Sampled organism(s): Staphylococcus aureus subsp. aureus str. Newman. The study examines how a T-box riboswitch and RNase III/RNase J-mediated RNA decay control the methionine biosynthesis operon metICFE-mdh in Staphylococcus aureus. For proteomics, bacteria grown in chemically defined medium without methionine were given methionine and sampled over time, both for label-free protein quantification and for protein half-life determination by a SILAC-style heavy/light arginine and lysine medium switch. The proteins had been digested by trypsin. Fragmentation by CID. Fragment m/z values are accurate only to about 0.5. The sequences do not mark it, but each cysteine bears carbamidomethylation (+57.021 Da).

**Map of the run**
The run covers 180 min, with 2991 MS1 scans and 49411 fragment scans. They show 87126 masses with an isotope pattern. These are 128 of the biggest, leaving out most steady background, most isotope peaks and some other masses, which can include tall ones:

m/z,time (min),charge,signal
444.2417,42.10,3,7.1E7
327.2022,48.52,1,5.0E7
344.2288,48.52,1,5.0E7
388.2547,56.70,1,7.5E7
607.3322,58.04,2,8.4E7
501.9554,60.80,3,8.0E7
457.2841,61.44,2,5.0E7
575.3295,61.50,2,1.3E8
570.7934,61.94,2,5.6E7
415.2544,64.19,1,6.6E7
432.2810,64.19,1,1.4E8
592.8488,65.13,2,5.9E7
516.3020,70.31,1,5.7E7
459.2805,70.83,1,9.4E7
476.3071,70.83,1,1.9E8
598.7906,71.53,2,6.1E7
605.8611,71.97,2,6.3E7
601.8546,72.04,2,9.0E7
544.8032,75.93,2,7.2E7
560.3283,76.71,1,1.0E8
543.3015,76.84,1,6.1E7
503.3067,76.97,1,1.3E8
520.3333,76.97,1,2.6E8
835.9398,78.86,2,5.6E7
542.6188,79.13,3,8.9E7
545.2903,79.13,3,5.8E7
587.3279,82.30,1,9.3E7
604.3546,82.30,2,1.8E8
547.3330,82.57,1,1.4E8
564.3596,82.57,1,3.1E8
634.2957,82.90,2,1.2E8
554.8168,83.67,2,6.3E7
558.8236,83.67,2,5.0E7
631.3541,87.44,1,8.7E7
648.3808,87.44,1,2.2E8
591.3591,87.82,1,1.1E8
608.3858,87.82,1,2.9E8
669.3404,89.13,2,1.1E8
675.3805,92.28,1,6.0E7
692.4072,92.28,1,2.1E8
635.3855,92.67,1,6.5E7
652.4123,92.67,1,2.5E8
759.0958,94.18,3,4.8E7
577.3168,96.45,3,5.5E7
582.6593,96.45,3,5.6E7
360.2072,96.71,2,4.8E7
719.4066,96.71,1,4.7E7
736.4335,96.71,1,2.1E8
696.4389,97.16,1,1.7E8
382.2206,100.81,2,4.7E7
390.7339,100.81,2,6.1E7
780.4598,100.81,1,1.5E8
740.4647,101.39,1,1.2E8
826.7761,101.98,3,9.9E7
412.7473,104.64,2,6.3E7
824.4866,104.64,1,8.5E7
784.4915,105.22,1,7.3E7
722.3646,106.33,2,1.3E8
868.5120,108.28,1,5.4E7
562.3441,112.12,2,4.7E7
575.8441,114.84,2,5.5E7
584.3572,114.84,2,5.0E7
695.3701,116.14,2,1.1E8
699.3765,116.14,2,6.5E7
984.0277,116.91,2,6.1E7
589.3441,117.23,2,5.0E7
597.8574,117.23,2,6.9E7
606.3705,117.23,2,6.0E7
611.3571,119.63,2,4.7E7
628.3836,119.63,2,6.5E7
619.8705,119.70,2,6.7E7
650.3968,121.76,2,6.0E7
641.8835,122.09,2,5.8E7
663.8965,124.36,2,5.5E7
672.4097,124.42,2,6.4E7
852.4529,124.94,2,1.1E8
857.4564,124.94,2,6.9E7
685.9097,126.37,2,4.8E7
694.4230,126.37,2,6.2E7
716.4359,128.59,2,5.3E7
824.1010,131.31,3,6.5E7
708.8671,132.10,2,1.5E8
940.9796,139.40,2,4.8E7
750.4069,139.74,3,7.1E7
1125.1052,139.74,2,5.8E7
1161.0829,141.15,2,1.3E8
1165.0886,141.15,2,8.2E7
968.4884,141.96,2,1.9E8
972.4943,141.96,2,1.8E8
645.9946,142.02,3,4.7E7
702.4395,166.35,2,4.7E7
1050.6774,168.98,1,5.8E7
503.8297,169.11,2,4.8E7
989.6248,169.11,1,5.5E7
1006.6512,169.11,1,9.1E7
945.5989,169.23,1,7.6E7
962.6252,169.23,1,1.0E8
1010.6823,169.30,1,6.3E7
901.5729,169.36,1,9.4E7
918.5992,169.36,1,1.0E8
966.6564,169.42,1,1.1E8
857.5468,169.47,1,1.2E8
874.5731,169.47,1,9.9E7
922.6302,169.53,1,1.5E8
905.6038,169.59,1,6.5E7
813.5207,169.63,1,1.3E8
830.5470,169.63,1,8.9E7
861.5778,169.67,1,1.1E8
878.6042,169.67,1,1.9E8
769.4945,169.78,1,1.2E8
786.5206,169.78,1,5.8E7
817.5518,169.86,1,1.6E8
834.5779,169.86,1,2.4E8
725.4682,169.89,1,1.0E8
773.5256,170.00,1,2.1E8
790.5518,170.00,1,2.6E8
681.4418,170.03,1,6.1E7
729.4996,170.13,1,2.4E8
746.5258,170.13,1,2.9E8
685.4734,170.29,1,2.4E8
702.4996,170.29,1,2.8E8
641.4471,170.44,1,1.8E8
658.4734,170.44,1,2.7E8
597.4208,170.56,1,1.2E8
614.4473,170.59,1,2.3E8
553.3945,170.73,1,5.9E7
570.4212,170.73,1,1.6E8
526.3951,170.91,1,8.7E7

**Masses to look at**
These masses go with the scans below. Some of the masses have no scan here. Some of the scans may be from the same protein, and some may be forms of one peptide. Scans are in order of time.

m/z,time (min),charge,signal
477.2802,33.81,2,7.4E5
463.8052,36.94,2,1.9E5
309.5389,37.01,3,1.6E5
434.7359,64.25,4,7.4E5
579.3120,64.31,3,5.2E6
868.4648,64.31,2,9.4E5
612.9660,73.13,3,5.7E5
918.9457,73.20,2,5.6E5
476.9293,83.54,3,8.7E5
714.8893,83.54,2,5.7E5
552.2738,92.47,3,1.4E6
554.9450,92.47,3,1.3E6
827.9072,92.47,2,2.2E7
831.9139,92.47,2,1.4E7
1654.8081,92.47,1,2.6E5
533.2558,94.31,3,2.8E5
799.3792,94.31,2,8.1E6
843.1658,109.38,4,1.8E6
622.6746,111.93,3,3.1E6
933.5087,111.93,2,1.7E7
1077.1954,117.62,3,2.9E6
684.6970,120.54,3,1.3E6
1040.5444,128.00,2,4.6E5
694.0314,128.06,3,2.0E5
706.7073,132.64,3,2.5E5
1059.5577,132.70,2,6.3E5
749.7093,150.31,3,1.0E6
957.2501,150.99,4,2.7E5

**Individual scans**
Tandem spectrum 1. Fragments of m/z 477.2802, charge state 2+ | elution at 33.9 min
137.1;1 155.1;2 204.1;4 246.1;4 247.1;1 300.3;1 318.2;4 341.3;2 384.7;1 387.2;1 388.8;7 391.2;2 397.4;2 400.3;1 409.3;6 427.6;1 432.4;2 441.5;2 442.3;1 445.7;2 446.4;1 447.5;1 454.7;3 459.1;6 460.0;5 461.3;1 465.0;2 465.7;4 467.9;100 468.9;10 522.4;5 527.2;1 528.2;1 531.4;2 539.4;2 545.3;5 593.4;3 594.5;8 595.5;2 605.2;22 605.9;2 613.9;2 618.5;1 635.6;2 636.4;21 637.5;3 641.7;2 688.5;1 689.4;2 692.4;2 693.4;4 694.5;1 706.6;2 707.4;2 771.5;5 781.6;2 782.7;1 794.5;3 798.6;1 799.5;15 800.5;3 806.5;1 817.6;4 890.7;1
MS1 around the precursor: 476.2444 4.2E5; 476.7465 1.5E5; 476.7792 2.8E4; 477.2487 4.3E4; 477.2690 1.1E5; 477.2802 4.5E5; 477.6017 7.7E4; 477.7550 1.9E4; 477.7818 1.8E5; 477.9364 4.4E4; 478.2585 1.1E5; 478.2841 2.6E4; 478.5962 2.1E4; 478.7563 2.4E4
Peak labels:
mz,ion
155.1,y1
318.2,y2
545.3,y4
409.3,b3
522.4,b4
636.4,b5
799.5,b6
771.5,a6
467.9,p-H2O++
637.5,b5 M+1
800.5,b6 M+1
Putative peptide: R[Label:13C(6)15N(4)]LEINYK[Label:13C(6)15N(2)] [0.98]
Protein: Uncharacterized N-acetyltransferase SAV1176 (SAV1176, Q931T2) (or a close relative)

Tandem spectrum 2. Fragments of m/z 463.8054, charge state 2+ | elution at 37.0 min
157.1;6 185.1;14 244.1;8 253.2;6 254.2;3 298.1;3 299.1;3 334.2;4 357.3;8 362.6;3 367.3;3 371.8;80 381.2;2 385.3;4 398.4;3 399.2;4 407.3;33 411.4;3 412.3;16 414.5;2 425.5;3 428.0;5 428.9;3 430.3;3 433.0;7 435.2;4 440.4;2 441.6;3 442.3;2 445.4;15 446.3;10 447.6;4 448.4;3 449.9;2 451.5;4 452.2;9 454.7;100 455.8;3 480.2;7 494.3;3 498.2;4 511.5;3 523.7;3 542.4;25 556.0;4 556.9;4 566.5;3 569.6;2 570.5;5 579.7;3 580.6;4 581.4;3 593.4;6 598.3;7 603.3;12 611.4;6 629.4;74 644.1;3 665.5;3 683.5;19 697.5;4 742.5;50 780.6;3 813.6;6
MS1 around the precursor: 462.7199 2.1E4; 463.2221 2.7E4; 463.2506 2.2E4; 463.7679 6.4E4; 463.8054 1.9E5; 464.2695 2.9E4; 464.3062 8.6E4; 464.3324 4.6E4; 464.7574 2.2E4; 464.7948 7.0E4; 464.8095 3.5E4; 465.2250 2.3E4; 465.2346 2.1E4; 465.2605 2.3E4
Peak labels:
mz,ion
244.1,y2
357.3,y3
542.4,y5
629.4,y6
742.5,y7
371.8,y7++
813.6,y8
407.3,y8++
185.1,b2
298.1,b3
385.3,b4
442.3,b5
570.5,b6
683.5,b7
780.6,b8
611.4,y6-H2O
367.3,b4-H2O
665.5,b7-H2O
157.1,a2
454.7,p-H2O++
Putative peptide: LAISGKLPK [0.99]
Protein: Transketolase (tkt, P66962)

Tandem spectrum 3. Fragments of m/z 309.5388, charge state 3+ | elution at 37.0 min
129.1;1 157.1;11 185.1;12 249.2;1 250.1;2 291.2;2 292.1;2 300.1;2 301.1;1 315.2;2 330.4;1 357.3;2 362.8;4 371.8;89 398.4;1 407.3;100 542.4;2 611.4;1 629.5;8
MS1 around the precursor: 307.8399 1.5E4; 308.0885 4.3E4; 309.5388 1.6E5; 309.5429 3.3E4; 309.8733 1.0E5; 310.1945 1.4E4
The same neutral mass as scan 2, in a different charge state and at about the same time. Shared peaks include that scan's b2, y5, y6, y7++ and y8++.
Peak labels:
mz,ion
542.4,y5
629.5,y6
315.2,y6++
371.8,y7++
407.3,y8++
185.1,b2
362.8,y7-H2O++
157.1,a2
Putative peptide: LAISGKLPK [0.99]
Protein: Transketolase (tkt, P66962)

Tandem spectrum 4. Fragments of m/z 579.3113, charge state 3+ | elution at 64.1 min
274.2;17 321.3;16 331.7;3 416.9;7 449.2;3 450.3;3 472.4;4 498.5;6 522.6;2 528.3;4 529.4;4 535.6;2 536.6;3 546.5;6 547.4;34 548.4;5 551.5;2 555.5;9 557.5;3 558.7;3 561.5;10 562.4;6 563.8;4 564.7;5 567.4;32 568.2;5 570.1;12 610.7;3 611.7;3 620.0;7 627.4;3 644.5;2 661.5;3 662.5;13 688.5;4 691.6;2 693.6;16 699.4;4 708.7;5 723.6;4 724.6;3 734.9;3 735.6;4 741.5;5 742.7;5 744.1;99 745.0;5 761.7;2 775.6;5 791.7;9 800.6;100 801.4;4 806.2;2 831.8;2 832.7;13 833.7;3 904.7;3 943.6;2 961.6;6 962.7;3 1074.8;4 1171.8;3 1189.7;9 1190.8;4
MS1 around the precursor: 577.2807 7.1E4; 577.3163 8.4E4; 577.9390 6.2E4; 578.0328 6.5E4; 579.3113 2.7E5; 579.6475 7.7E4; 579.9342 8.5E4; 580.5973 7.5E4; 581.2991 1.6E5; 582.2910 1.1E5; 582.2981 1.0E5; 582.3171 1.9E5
Peak labels:
mz,ion
321.3,y2
450.3,y3
547.4,y4
274.2,y4++
662.5,y5
775.6,y6
832.7,y7
416.9,y7++
555.5,y9++
620.0,y10++
693.6,y11++
744.1,y12++
800.6,y13++
627.4,b5
741.5,b6
904.7,b7
961.6,b8
1074.8,b9
1189.7,b10
791.7,y13-H2O++
943.6,b8-H2O
548.4,y4 M+1
833.7,y7 M+1
962.7,b8 M+1
1190.8,b10 M+1
Putative peptide: K[Label:13C(6)15N(2)]LTFENYGLDPEK[Label:13C(6)15N(2)]R[Label:13C(6)15N(4)] [0.99]
Protein: Transketolase (tkt, P66962)

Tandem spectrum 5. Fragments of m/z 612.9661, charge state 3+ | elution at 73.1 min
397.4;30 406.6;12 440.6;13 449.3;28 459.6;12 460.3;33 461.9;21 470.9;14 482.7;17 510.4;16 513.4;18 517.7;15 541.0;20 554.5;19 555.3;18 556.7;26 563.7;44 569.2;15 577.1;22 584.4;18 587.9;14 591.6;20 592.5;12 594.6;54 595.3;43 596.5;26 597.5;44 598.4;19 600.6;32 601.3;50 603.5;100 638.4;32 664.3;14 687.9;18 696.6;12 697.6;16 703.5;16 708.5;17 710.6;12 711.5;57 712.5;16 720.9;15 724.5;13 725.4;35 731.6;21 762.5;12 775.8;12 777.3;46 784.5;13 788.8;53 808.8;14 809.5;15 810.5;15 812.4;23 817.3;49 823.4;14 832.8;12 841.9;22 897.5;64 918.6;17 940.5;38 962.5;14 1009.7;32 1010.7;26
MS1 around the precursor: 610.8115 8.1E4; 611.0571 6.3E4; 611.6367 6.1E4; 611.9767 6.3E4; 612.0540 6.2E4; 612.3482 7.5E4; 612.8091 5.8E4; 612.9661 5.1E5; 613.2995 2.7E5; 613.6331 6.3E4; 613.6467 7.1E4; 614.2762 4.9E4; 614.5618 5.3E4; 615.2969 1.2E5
Peak labels:
mz,ion
397.4,y3
510.4,y4
597.5,y5
711.5,y6
897.5,y7
449.3,y7++
513.4,y8++
725.4,b6
812.4,b7
940.5,b8
470.9,b8++
563.7,b9++
664.3,b11++
720.9,b12++
777.3,b13++
598.4,y5 M+1
712.5,y6 M+1
Putative peptide: R[Label:13C(6)15N(4)]ANEDESQWNSLLEK[Label:13C(6)15N(2)] [0.99]
Protein: Transketolase (tkt, P66962)

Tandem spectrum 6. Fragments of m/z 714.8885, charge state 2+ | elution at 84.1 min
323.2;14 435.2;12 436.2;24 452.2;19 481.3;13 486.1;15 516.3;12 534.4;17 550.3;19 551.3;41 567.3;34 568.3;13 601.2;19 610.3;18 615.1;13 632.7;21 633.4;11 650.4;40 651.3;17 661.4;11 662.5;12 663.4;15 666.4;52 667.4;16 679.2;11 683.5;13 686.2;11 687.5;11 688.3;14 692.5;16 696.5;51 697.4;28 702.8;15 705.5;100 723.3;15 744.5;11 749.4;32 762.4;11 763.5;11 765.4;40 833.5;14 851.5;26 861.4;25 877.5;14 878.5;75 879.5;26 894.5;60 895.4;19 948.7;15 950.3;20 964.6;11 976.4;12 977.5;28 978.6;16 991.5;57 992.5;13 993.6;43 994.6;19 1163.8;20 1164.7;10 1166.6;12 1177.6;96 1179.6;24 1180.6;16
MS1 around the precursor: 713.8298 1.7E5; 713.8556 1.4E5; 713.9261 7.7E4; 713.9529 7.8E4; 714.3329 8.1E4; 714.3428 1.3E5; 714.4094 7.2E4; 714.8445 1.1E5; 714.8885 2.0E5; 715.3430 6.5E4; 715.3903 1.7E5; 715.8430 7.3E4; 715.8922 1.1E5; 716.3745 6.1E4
Peak labels:
mz,ion
763.5,y6
878.5,y7
666.4,b6
765.4,b7
991.5,b9
1177.6,b10
861.4,b8-NH3
534.4,y4-NH3 or b5-NH3
551.3,b5 or y4
705.5,p-H2O++
667.4,b6 M+1
879.5,y7 M+1
992.5,b9 M+1
Putative peptide: NIEGHDVLLWK[Label:13C(6)15N(2)]P [0.98]
Protein: Uncharacterized N-acetyltransferase SAV1176 (SAV1176, Q931T2) (or a close relative)

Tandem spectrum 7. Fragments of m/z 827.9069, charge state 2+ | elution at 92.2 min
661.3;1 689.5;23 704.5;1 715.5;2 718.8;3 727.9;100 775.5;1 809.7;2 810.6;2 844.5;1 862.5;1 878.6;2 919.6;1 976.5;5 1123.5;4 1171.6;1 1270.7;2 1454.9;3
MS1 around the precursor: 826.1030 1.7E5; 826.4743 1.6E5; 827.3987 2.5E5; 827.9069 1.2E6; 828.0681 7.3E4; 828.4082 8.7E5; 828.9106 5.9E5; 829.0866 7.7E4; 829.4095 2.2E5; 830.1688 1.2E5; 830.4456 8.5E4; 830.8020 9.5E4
Peak labels:
mz,ion
704.5,y7
976.5,y11
1123.5,y12
1270.7,y13
1454.9,y15
727.9,y15++
844.5,y9-H2O
Putative peptide: TVPSFFGGSADLAGSNK [0.99]
Protein: Transketolase (tkt, P66962)

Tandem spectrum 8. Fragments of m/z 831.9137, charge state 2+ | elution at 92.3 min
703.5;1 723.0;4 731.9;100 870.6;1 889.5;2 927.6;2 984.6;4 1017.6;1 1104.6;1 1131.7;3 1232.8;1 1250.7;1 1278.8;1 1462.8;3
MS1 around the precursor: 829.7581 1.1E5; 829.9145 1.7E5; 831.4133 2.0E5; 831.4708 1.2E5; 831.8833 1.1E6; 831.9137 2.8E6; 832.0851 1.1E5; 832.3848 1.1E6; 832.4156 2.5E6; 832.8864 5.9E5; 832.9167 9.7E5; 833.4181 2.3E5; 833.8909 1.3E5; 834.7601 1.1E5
Relative to scan 7, the neutral mass is about 8.01 Da heavier. Moved by the same mass, divided by the ion's charge: that scan's y11 to 984.6, y12 to 1131.7, y15 to 1462.8, y15++ to 731.9.
Peak labels:
mz,ion
870.6,y9
984.6,y11
1131.7,y12
1462.8,y15
731.9,y15++
1250.7,b13
723.0,y15-H2O++
1232.8,b13-H2O
Putative peptide: TVPSFFGGSADLAGSNK[Label:13C(6)15N(2)] [0.90]
Protein: Transketolase (tkt, P66962)

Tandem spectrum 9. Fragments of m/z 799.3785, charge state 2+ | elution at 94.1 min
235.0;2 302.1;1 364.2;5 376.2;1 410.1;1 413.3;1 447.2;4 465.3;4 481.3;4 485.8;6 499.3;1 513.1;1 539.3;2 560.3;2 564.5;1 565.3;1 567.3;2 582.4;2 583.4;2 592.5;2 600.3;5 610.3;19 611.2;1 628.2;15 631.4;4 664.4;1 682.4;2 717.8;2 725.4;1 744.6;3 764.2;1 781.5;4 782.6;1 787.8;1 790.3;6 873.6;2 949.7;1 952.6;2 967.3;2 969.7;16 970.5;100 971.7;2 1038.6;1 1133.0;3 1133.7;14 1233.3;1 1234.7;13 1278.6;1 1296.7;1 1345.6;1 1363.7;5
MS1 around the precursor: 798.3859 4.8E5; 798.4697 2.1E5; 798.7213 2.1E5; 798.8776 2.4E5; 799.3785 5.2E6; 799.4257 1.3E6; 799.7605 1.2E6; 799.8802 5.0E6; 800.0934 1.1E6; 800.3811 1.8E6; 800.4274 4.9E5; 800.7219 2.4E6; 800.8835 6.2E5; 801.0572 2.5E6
Peak labels:
mz,ion
560.3,y4
631.4,y5
744.6,y6
873.6,y7
970.5,y8
485.8,y8++
1133.7,y9
1234.7,y10
1363.7,y11
682.4,y11++
717.8,y12++
364.2,b3
465.3,b4
628.2,b5
725.4,b6
1038.6,b9
447.2,b4-H2O
610.3,b5-H2O
600.3,a5
790.3,p-H2O++
611.2,b5-H2O M+1
971.7,y8 M+1
Putative peptide: YAETYPELAEEFK[Label:13C(6)15N(2)] [0.99]
Protein: Transketolase (tkt, P66962)

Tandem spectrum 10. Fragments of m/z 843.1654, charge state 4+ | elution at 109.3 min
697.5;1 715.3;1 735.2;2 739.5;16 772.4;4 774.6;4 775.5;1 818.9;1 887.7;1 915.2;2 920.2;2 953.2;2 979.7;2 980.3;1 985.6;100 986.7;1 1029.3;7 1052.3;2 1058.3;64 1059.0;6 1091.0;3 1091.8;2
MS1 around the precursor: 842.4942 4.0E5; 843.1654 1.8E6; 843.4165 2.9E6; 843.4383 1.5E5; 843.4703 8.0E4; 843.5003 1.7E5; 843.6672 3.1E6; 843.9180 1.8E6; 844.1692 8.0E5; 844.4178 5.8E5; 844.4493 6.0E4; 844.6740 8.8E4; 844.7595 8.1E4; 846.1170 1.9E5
Peak labels:
mz,ion
774.6,y7
915.2,y23+++
985.6,y25+++
1058.3,y27+++
1091.0,y28+++
775.5,y7 M+1
Putative peptide: VVSMPNWNAFEQQSEEYKESVIPSSVTKR [0.90]
Protein: Transketolase (tkt, P66962)

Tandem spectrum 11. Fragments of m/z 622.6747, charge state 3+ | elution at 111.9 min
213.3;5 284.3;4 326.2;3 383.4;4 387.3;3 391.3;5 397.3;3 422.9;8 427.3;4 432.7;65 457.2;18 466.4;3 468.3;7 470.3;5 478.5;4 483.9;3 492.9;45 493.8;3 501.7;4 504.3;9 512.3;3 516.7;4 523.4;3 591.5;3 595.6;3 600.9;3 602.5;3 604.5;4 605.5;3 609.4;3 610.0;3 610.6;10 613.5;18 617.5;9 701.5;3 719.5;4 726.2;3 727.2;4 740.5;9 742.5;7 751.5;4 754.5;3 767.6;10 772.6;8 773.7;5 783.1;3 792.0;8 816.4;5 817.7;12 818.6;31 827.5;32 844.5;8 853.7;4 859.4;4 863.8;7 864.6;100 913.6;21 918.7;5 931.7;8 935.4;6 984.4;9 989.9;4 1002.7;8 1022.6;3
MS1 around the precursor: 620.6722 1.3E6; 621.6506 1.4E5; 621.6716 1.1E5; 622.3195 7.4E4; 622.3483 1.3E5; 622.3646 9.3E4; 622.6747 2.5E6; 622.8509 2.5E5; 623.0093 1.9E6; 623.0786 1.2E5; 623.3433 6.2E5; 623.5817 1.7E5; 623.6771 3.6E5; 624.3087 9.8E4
Peak labels:
mz,ion
383.4,y3
595.6,y5
767.6,y7
864.6,y8
432.7,y8++
1022.6,y10
827.5,y17++
213.3,b2
397.3,b4
844.5,b9
422.9,b9++
931.7,b10
1002.7,b11
818.6,y17-H2O++
913.6,b10-H2O
492.9,b11-H2O++
Putative peptide: VIAIDGFGASAPGDLVVEK[Label:13C(6)15N(2)] [0.99]
Protein: Transketolase (tkt, P66962)

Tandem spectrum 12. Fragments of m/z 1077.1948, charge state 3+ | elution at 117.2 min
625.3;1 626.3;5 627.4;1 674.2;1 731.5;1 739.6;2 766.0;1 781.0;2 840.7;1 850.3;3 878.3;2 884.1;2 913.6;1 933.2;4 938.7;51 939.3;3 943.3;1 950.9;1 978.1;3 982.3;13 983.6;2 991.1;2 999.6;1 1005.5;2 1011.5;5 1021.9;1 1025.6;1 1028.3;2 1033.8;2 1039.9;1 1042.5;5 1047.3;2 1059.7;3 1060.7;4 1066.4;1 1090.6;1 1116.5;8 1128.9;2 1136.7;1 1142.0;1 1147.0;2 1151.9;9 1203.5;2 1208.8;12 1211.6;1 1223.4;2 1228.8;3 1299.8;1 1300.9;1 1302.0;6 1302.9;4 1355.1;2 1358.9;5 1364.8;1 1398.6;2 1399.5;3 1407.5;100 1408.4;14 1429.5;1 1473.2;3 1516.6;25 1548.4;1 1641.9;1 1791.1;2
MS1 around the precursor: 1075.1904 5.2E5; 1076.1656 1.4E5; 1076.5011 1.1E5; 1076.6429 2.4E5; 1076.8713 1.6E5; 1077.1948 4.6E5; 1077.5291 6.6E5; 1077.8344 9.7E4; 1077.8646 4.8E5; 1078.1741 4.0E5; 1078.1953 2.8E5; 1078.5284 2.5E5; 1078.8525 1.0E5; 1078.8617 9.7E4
Peak labels:
mz,ion
626.3,y6
739.6,y7
850.3,y15++
978.1,y17++
1042.5,y18++
1116.5,y19++
1151.9,y20++
1208.8,y21++
1358.9,y23++
1407.5,y24++
1473.2,y25++
1516.6,y26++
1033.8,y18-H2O++
938.7,y24+++ or b16++
982.3,y25+++ or b9-NH3
627.4,y6 M+1
Putative peptide: VVSMPNWNAFEQQSEEYK[Label:13C(6)15N(2)]ESVIPSSVTK[Label:13C(6)15N(2)] [0.99]
Protein: Transketolase (tkt, P66962)

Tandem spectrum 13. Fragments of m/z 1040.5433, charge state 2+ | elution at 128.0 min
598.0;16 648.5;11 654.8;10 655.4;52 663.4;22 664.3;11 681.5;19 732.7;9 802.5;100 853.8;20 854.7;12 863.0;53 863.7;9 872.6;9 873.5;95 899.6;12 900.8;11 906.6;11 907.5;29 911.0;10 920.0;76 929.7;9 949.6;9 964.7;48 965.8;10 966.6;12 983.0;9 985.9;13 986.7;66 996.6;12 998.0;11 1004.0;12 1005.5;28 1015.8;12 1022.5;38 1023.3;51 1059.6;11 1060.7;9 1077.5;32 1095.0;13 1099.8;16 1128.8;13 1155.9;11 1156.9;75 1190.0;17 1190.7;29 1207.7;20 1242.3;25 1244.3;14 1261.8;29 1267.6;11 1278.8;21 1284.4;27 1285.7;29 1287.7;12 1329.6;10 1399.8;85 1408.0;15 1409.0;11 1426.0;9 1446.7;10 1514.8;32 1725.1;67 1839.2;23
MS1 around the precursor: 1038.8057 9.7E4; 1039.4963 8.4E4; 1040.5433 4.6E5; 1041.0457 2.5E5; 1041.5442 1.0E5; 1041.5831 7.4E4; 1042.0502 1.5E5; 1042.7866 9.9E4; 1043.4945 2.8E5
Peak labels:
mz,ion
655.4,y6
802.5,y7
873.5,y8
986.7,y9
1099.8,y10
1156.9,y11
1285.7,y12
1399.8,y13
1514.8,y14
1725.1,y16
863.0,y16++
920.0,y17++
681.5,b6
1207.7,b11
1278.8,b12
663.4,b6-H2O
906.6,b8-H2O
907.5,b8-NH3
1190.7,b11-NH3
1261.8,b12-NH3
Putative peptide: QINPLDNEGLLAFGSDLQK[Label:13C(6)15N(2)] [0.99]
Protein: TelA-like protein SAV1406 (SAV1406, P60107)

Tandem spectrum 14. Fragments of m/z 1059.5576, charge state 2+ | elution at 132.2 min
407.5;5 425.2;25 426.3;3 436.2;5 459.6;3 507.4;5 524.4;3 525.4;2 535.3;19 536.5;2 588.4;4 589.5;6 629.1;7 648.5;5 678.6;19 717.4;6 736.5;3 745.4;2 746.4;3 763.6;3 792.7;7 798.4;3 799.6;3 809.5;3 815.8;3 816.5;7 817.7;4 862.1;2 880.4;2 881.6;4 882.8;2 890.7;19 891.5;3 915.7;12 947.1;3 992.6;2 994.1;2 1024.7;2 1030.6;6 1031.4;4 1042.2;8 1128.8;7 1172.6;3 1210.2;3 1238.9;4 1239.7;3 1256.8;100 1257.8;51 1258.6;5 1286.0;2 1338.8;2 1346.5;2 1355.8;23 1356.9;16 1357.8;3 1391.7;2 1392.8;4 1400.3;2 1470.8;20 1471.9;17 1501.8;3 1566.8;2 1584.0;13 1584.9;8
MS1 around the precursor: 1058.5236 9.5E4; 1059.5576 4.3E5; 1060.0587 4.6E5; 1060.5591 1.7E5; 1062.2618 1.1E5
Peak labels:
mz,ion
588.4,y5
717.4,y6
816.5,y7
915.7,y8
1030.6,y9
1256.8,y11
629.1,y11++
1355.8,y12
678.6,y12++
1470.8,y13
1584.0,y14
792.7,y14++
890.7,y16++
947.1,y17++
436.2,b4
535.3,b5
648.5,b6
763.6,b7
798.4,y7-H2O
799.6,y7-NH3
1238.9,y11-H2O
1338.8,y12-NH3
1566.8,y14-NH3
745.4,b7-H2O
746.4,b7-NH3
507.4,a5
536.5,b5 M+1
817.7,y7 M+1
1257.8,y11 M+1
1356.9,y12 M+1
1471.9,y13 M+1
1584.9,y14 M+1
Putative peptide: [Gln->pyro-Glu]-QNLPVLDVPEDVVEEGVRK [0.99]
Protein: Transketolase (tkt, P66962)

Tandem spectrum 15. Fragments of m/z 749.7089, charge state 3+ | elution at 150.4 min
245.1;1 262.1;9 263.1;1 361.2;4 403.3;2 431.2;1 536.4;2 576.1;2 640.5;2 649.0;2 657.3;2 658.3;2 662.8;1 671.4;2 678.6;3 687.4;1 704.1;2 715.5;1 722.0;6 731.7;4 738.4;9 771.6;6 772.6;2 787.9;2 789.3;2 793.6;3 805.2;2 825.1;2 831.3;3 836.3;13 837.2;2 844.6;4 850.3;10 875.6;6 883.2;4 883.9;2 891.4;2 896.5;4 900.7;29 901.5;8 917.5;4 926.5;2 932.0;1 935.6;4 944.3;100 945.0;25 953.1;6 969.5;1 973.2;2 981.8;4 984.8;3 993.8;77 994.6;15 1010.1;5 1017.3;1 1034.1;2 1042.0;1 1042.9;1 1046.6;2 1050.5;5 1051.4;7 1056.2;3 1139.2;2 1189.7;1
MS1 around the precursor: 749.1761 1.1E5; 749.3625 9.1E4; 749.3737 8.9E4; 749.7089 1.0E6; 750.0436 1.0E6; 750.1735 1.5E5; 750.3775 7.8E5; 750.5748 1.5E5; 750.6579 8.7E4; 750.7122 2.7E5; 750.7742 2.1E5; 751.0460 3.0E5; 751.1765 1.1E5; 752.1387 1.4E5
Peak labels:
mz,ion
722.0,y11++
771.6,y12++
836.3,y13++
900.7,y14++
944.3,y15++
993.8,y16++
1050.5,y17++
262.1,b2
361.2,b3
Putative peptide: FNVSEEVYEIFQNTMLKR [0.99]
Protein: Transketolase (tkt, P66962)

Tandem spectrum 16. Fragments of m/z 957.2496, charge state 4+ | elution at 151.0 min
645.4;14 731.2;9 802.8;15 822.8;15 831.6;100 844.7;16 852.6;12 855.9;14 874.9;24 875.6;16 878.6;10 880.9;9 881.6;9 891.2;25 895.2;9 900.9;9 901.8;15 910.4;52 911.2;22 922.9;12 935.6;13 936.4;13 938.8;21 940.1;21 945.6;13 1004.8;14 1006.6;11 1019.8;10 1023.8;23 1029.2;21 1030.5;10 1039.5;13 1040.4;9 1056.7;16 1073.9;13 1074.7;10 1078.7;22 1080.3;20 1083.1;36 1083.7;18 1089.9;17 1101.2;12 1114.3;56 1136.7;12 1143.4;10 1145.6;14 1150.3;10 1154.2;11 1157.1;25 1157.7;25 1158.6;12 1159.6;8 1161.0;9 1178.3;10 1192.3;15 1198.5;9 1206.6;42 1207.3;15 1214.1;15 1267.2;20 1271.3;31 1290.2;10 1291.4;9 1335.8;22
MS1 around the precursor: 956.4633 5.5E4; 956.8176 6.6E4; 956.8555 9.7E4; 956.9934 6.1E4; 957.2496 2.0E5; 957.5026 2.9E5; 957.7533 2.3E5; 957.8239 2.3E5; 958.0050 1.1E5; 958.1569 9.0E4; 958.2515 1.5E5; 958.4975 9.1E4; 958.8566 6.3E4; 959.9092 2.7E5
Peak labels:
mz,ion
831.6,y16++
910.4,y18++
1023.8,y20++
1080.3,y21++
935.6,b9
891.2,b16++
1039.5,b19++
1083.1,b20++
Putative peptide: K[Label:13C(6)15N(2)]GAYTVYGSEETPEFLLLASGSEVSLAVEAAK[Label:13C(6)15N(2)]DLEK[Label:13C(6)15N(2)] [0.90]
Protein: Transketolase (tkt, P66962)

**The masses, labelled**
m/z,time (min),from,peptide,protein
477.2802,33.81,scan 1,R[Label:13C(6)15N(4)]LEINYK[Label:13C(6)15N(2)],SAV1176 (or a close relative)
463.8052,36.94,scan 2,LAISGKLPK,tkt
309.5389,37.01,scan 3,LAISGKLPK,tkt
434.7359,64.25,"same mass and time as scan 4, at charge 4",K[Label:13C(6)15N(2)]LTFENYGLDPEK[Label:13C(6)15N(2)]R[Label:13C(6)15N(4)],tkt
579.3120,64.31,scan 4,K[Label:13C(6)15N(2)]LTFENYGLDPEK[Label:13C(6)15N(2)]R[Label:13C(6)15N(4)],tkt
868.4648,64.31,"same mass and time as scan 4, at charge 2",K[Label:13C(6)15N(2)]LTFENYGLDPEK[Label:13C(6)15N(2)]R[Label:13C(6)15N(4)],tkt
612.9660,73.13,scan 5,R[Label:13C(6)15N(4)]ANEDESQWNSLLEK[Label:13C(6)15N(2)],tkt
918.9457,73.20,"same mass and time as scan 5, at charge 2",R[Label:13C(6)15N(4)]ANEDESQWNSLLEK[Label:13C(6)15N(2)],tkt
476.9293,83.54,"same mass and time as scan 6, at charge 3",NIEGHDVLLWK[Label:13C(6)15N(2)]P,SAV1176 (or a close relative)
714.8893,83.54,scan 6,NIEGHDVLLWK[Label:13C(6)15N(2)]P,SAV1176 (or a close relative)
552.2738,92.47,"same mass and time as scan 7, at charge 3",TVPSFFGGSADLAGSNK,tkt
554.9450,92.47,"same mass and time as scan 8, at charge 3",TVPSFFGGSADLAGSNK[Label:13C(6)15N(2)],tkt
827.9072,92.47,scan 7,TVPSFFGGSADLAGSNK,tkt
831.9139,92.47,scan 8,TVPSFFGGSADLAGSNK[Label:13C(6)15N(2)],tkt
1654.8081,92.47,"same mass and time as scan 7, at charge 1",TVPSFFGGSADLAGSNK,tkt
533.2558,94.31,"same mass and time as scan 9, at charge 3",YAETYPELAEEFK[Label:13C(6)15N(2)],tkt
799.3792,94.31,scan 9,YAETYPELAEEFK[Label:13C(6)15N(2)],tkt
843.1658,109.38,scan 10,VVSMPNWNAFEQQSEEYKESVIPSSVTKR,tkt
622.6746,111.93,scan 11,VIAIDGFGASAPGDLVVEK[Label:13C(6)15N(2)],tkt
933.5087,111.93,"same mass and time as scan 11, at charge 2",VIAIDGFGASAPGDLVVEK[Label:13C(6)15N(2)],tkt
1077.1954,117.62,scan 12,VVSMPNWNAFEQQSEEYK[Label:13C(6)15N(2)]ESVIPSSVTK[Label:13C(6)15N(2)],tkt
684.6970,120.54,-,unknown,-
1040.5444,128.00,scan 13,QINPLDNEGLLAFGSDLQK[Label:13C(6)15N(2)],SAV1406
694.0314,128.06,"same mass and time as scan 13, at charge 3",QINPLDNEGLLAFGSDLQK[Label:13C(6)15N(2)],SAV1406
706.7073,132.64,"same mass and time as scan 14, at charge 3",[Gln->pyro-Glu]-QNLPVLDVPEDVVEEGVRK,tkt
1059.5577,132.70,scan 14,[Gln->pyro-Glu]-QNLPVLDVPEDVVEEGVRK,tkt
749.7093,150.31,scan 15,FNVSEEVYEIFQNTMLKR,tkt
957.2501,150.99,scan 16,K[Label:13C(6)15N(2)]GAYTVYGSEETPEFLLLASGSEVSLAVEAAK[Label:13C(6)15N(2)]DLEK[Label:13C(6)15N(2)],tkt

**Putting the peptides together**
- Scans 1 and 6: 2 peptides of Uncharacterized N-acetyltransferase SAV1176 (SAV1176, Q931T2). These scans cover residues 6-12 and 135-146 of its 148 residues. Each could also come from a close relative.
- Scans 2, 3, 4, 5, 7, 8, 9, 10, 11, 12, 14, 15 and 16: 11 peptides of Transketolase (tkt, P66962). These scans cover residues 271-338, 369-385, 520-573, 580-608 and 629-647 of its 662 residues.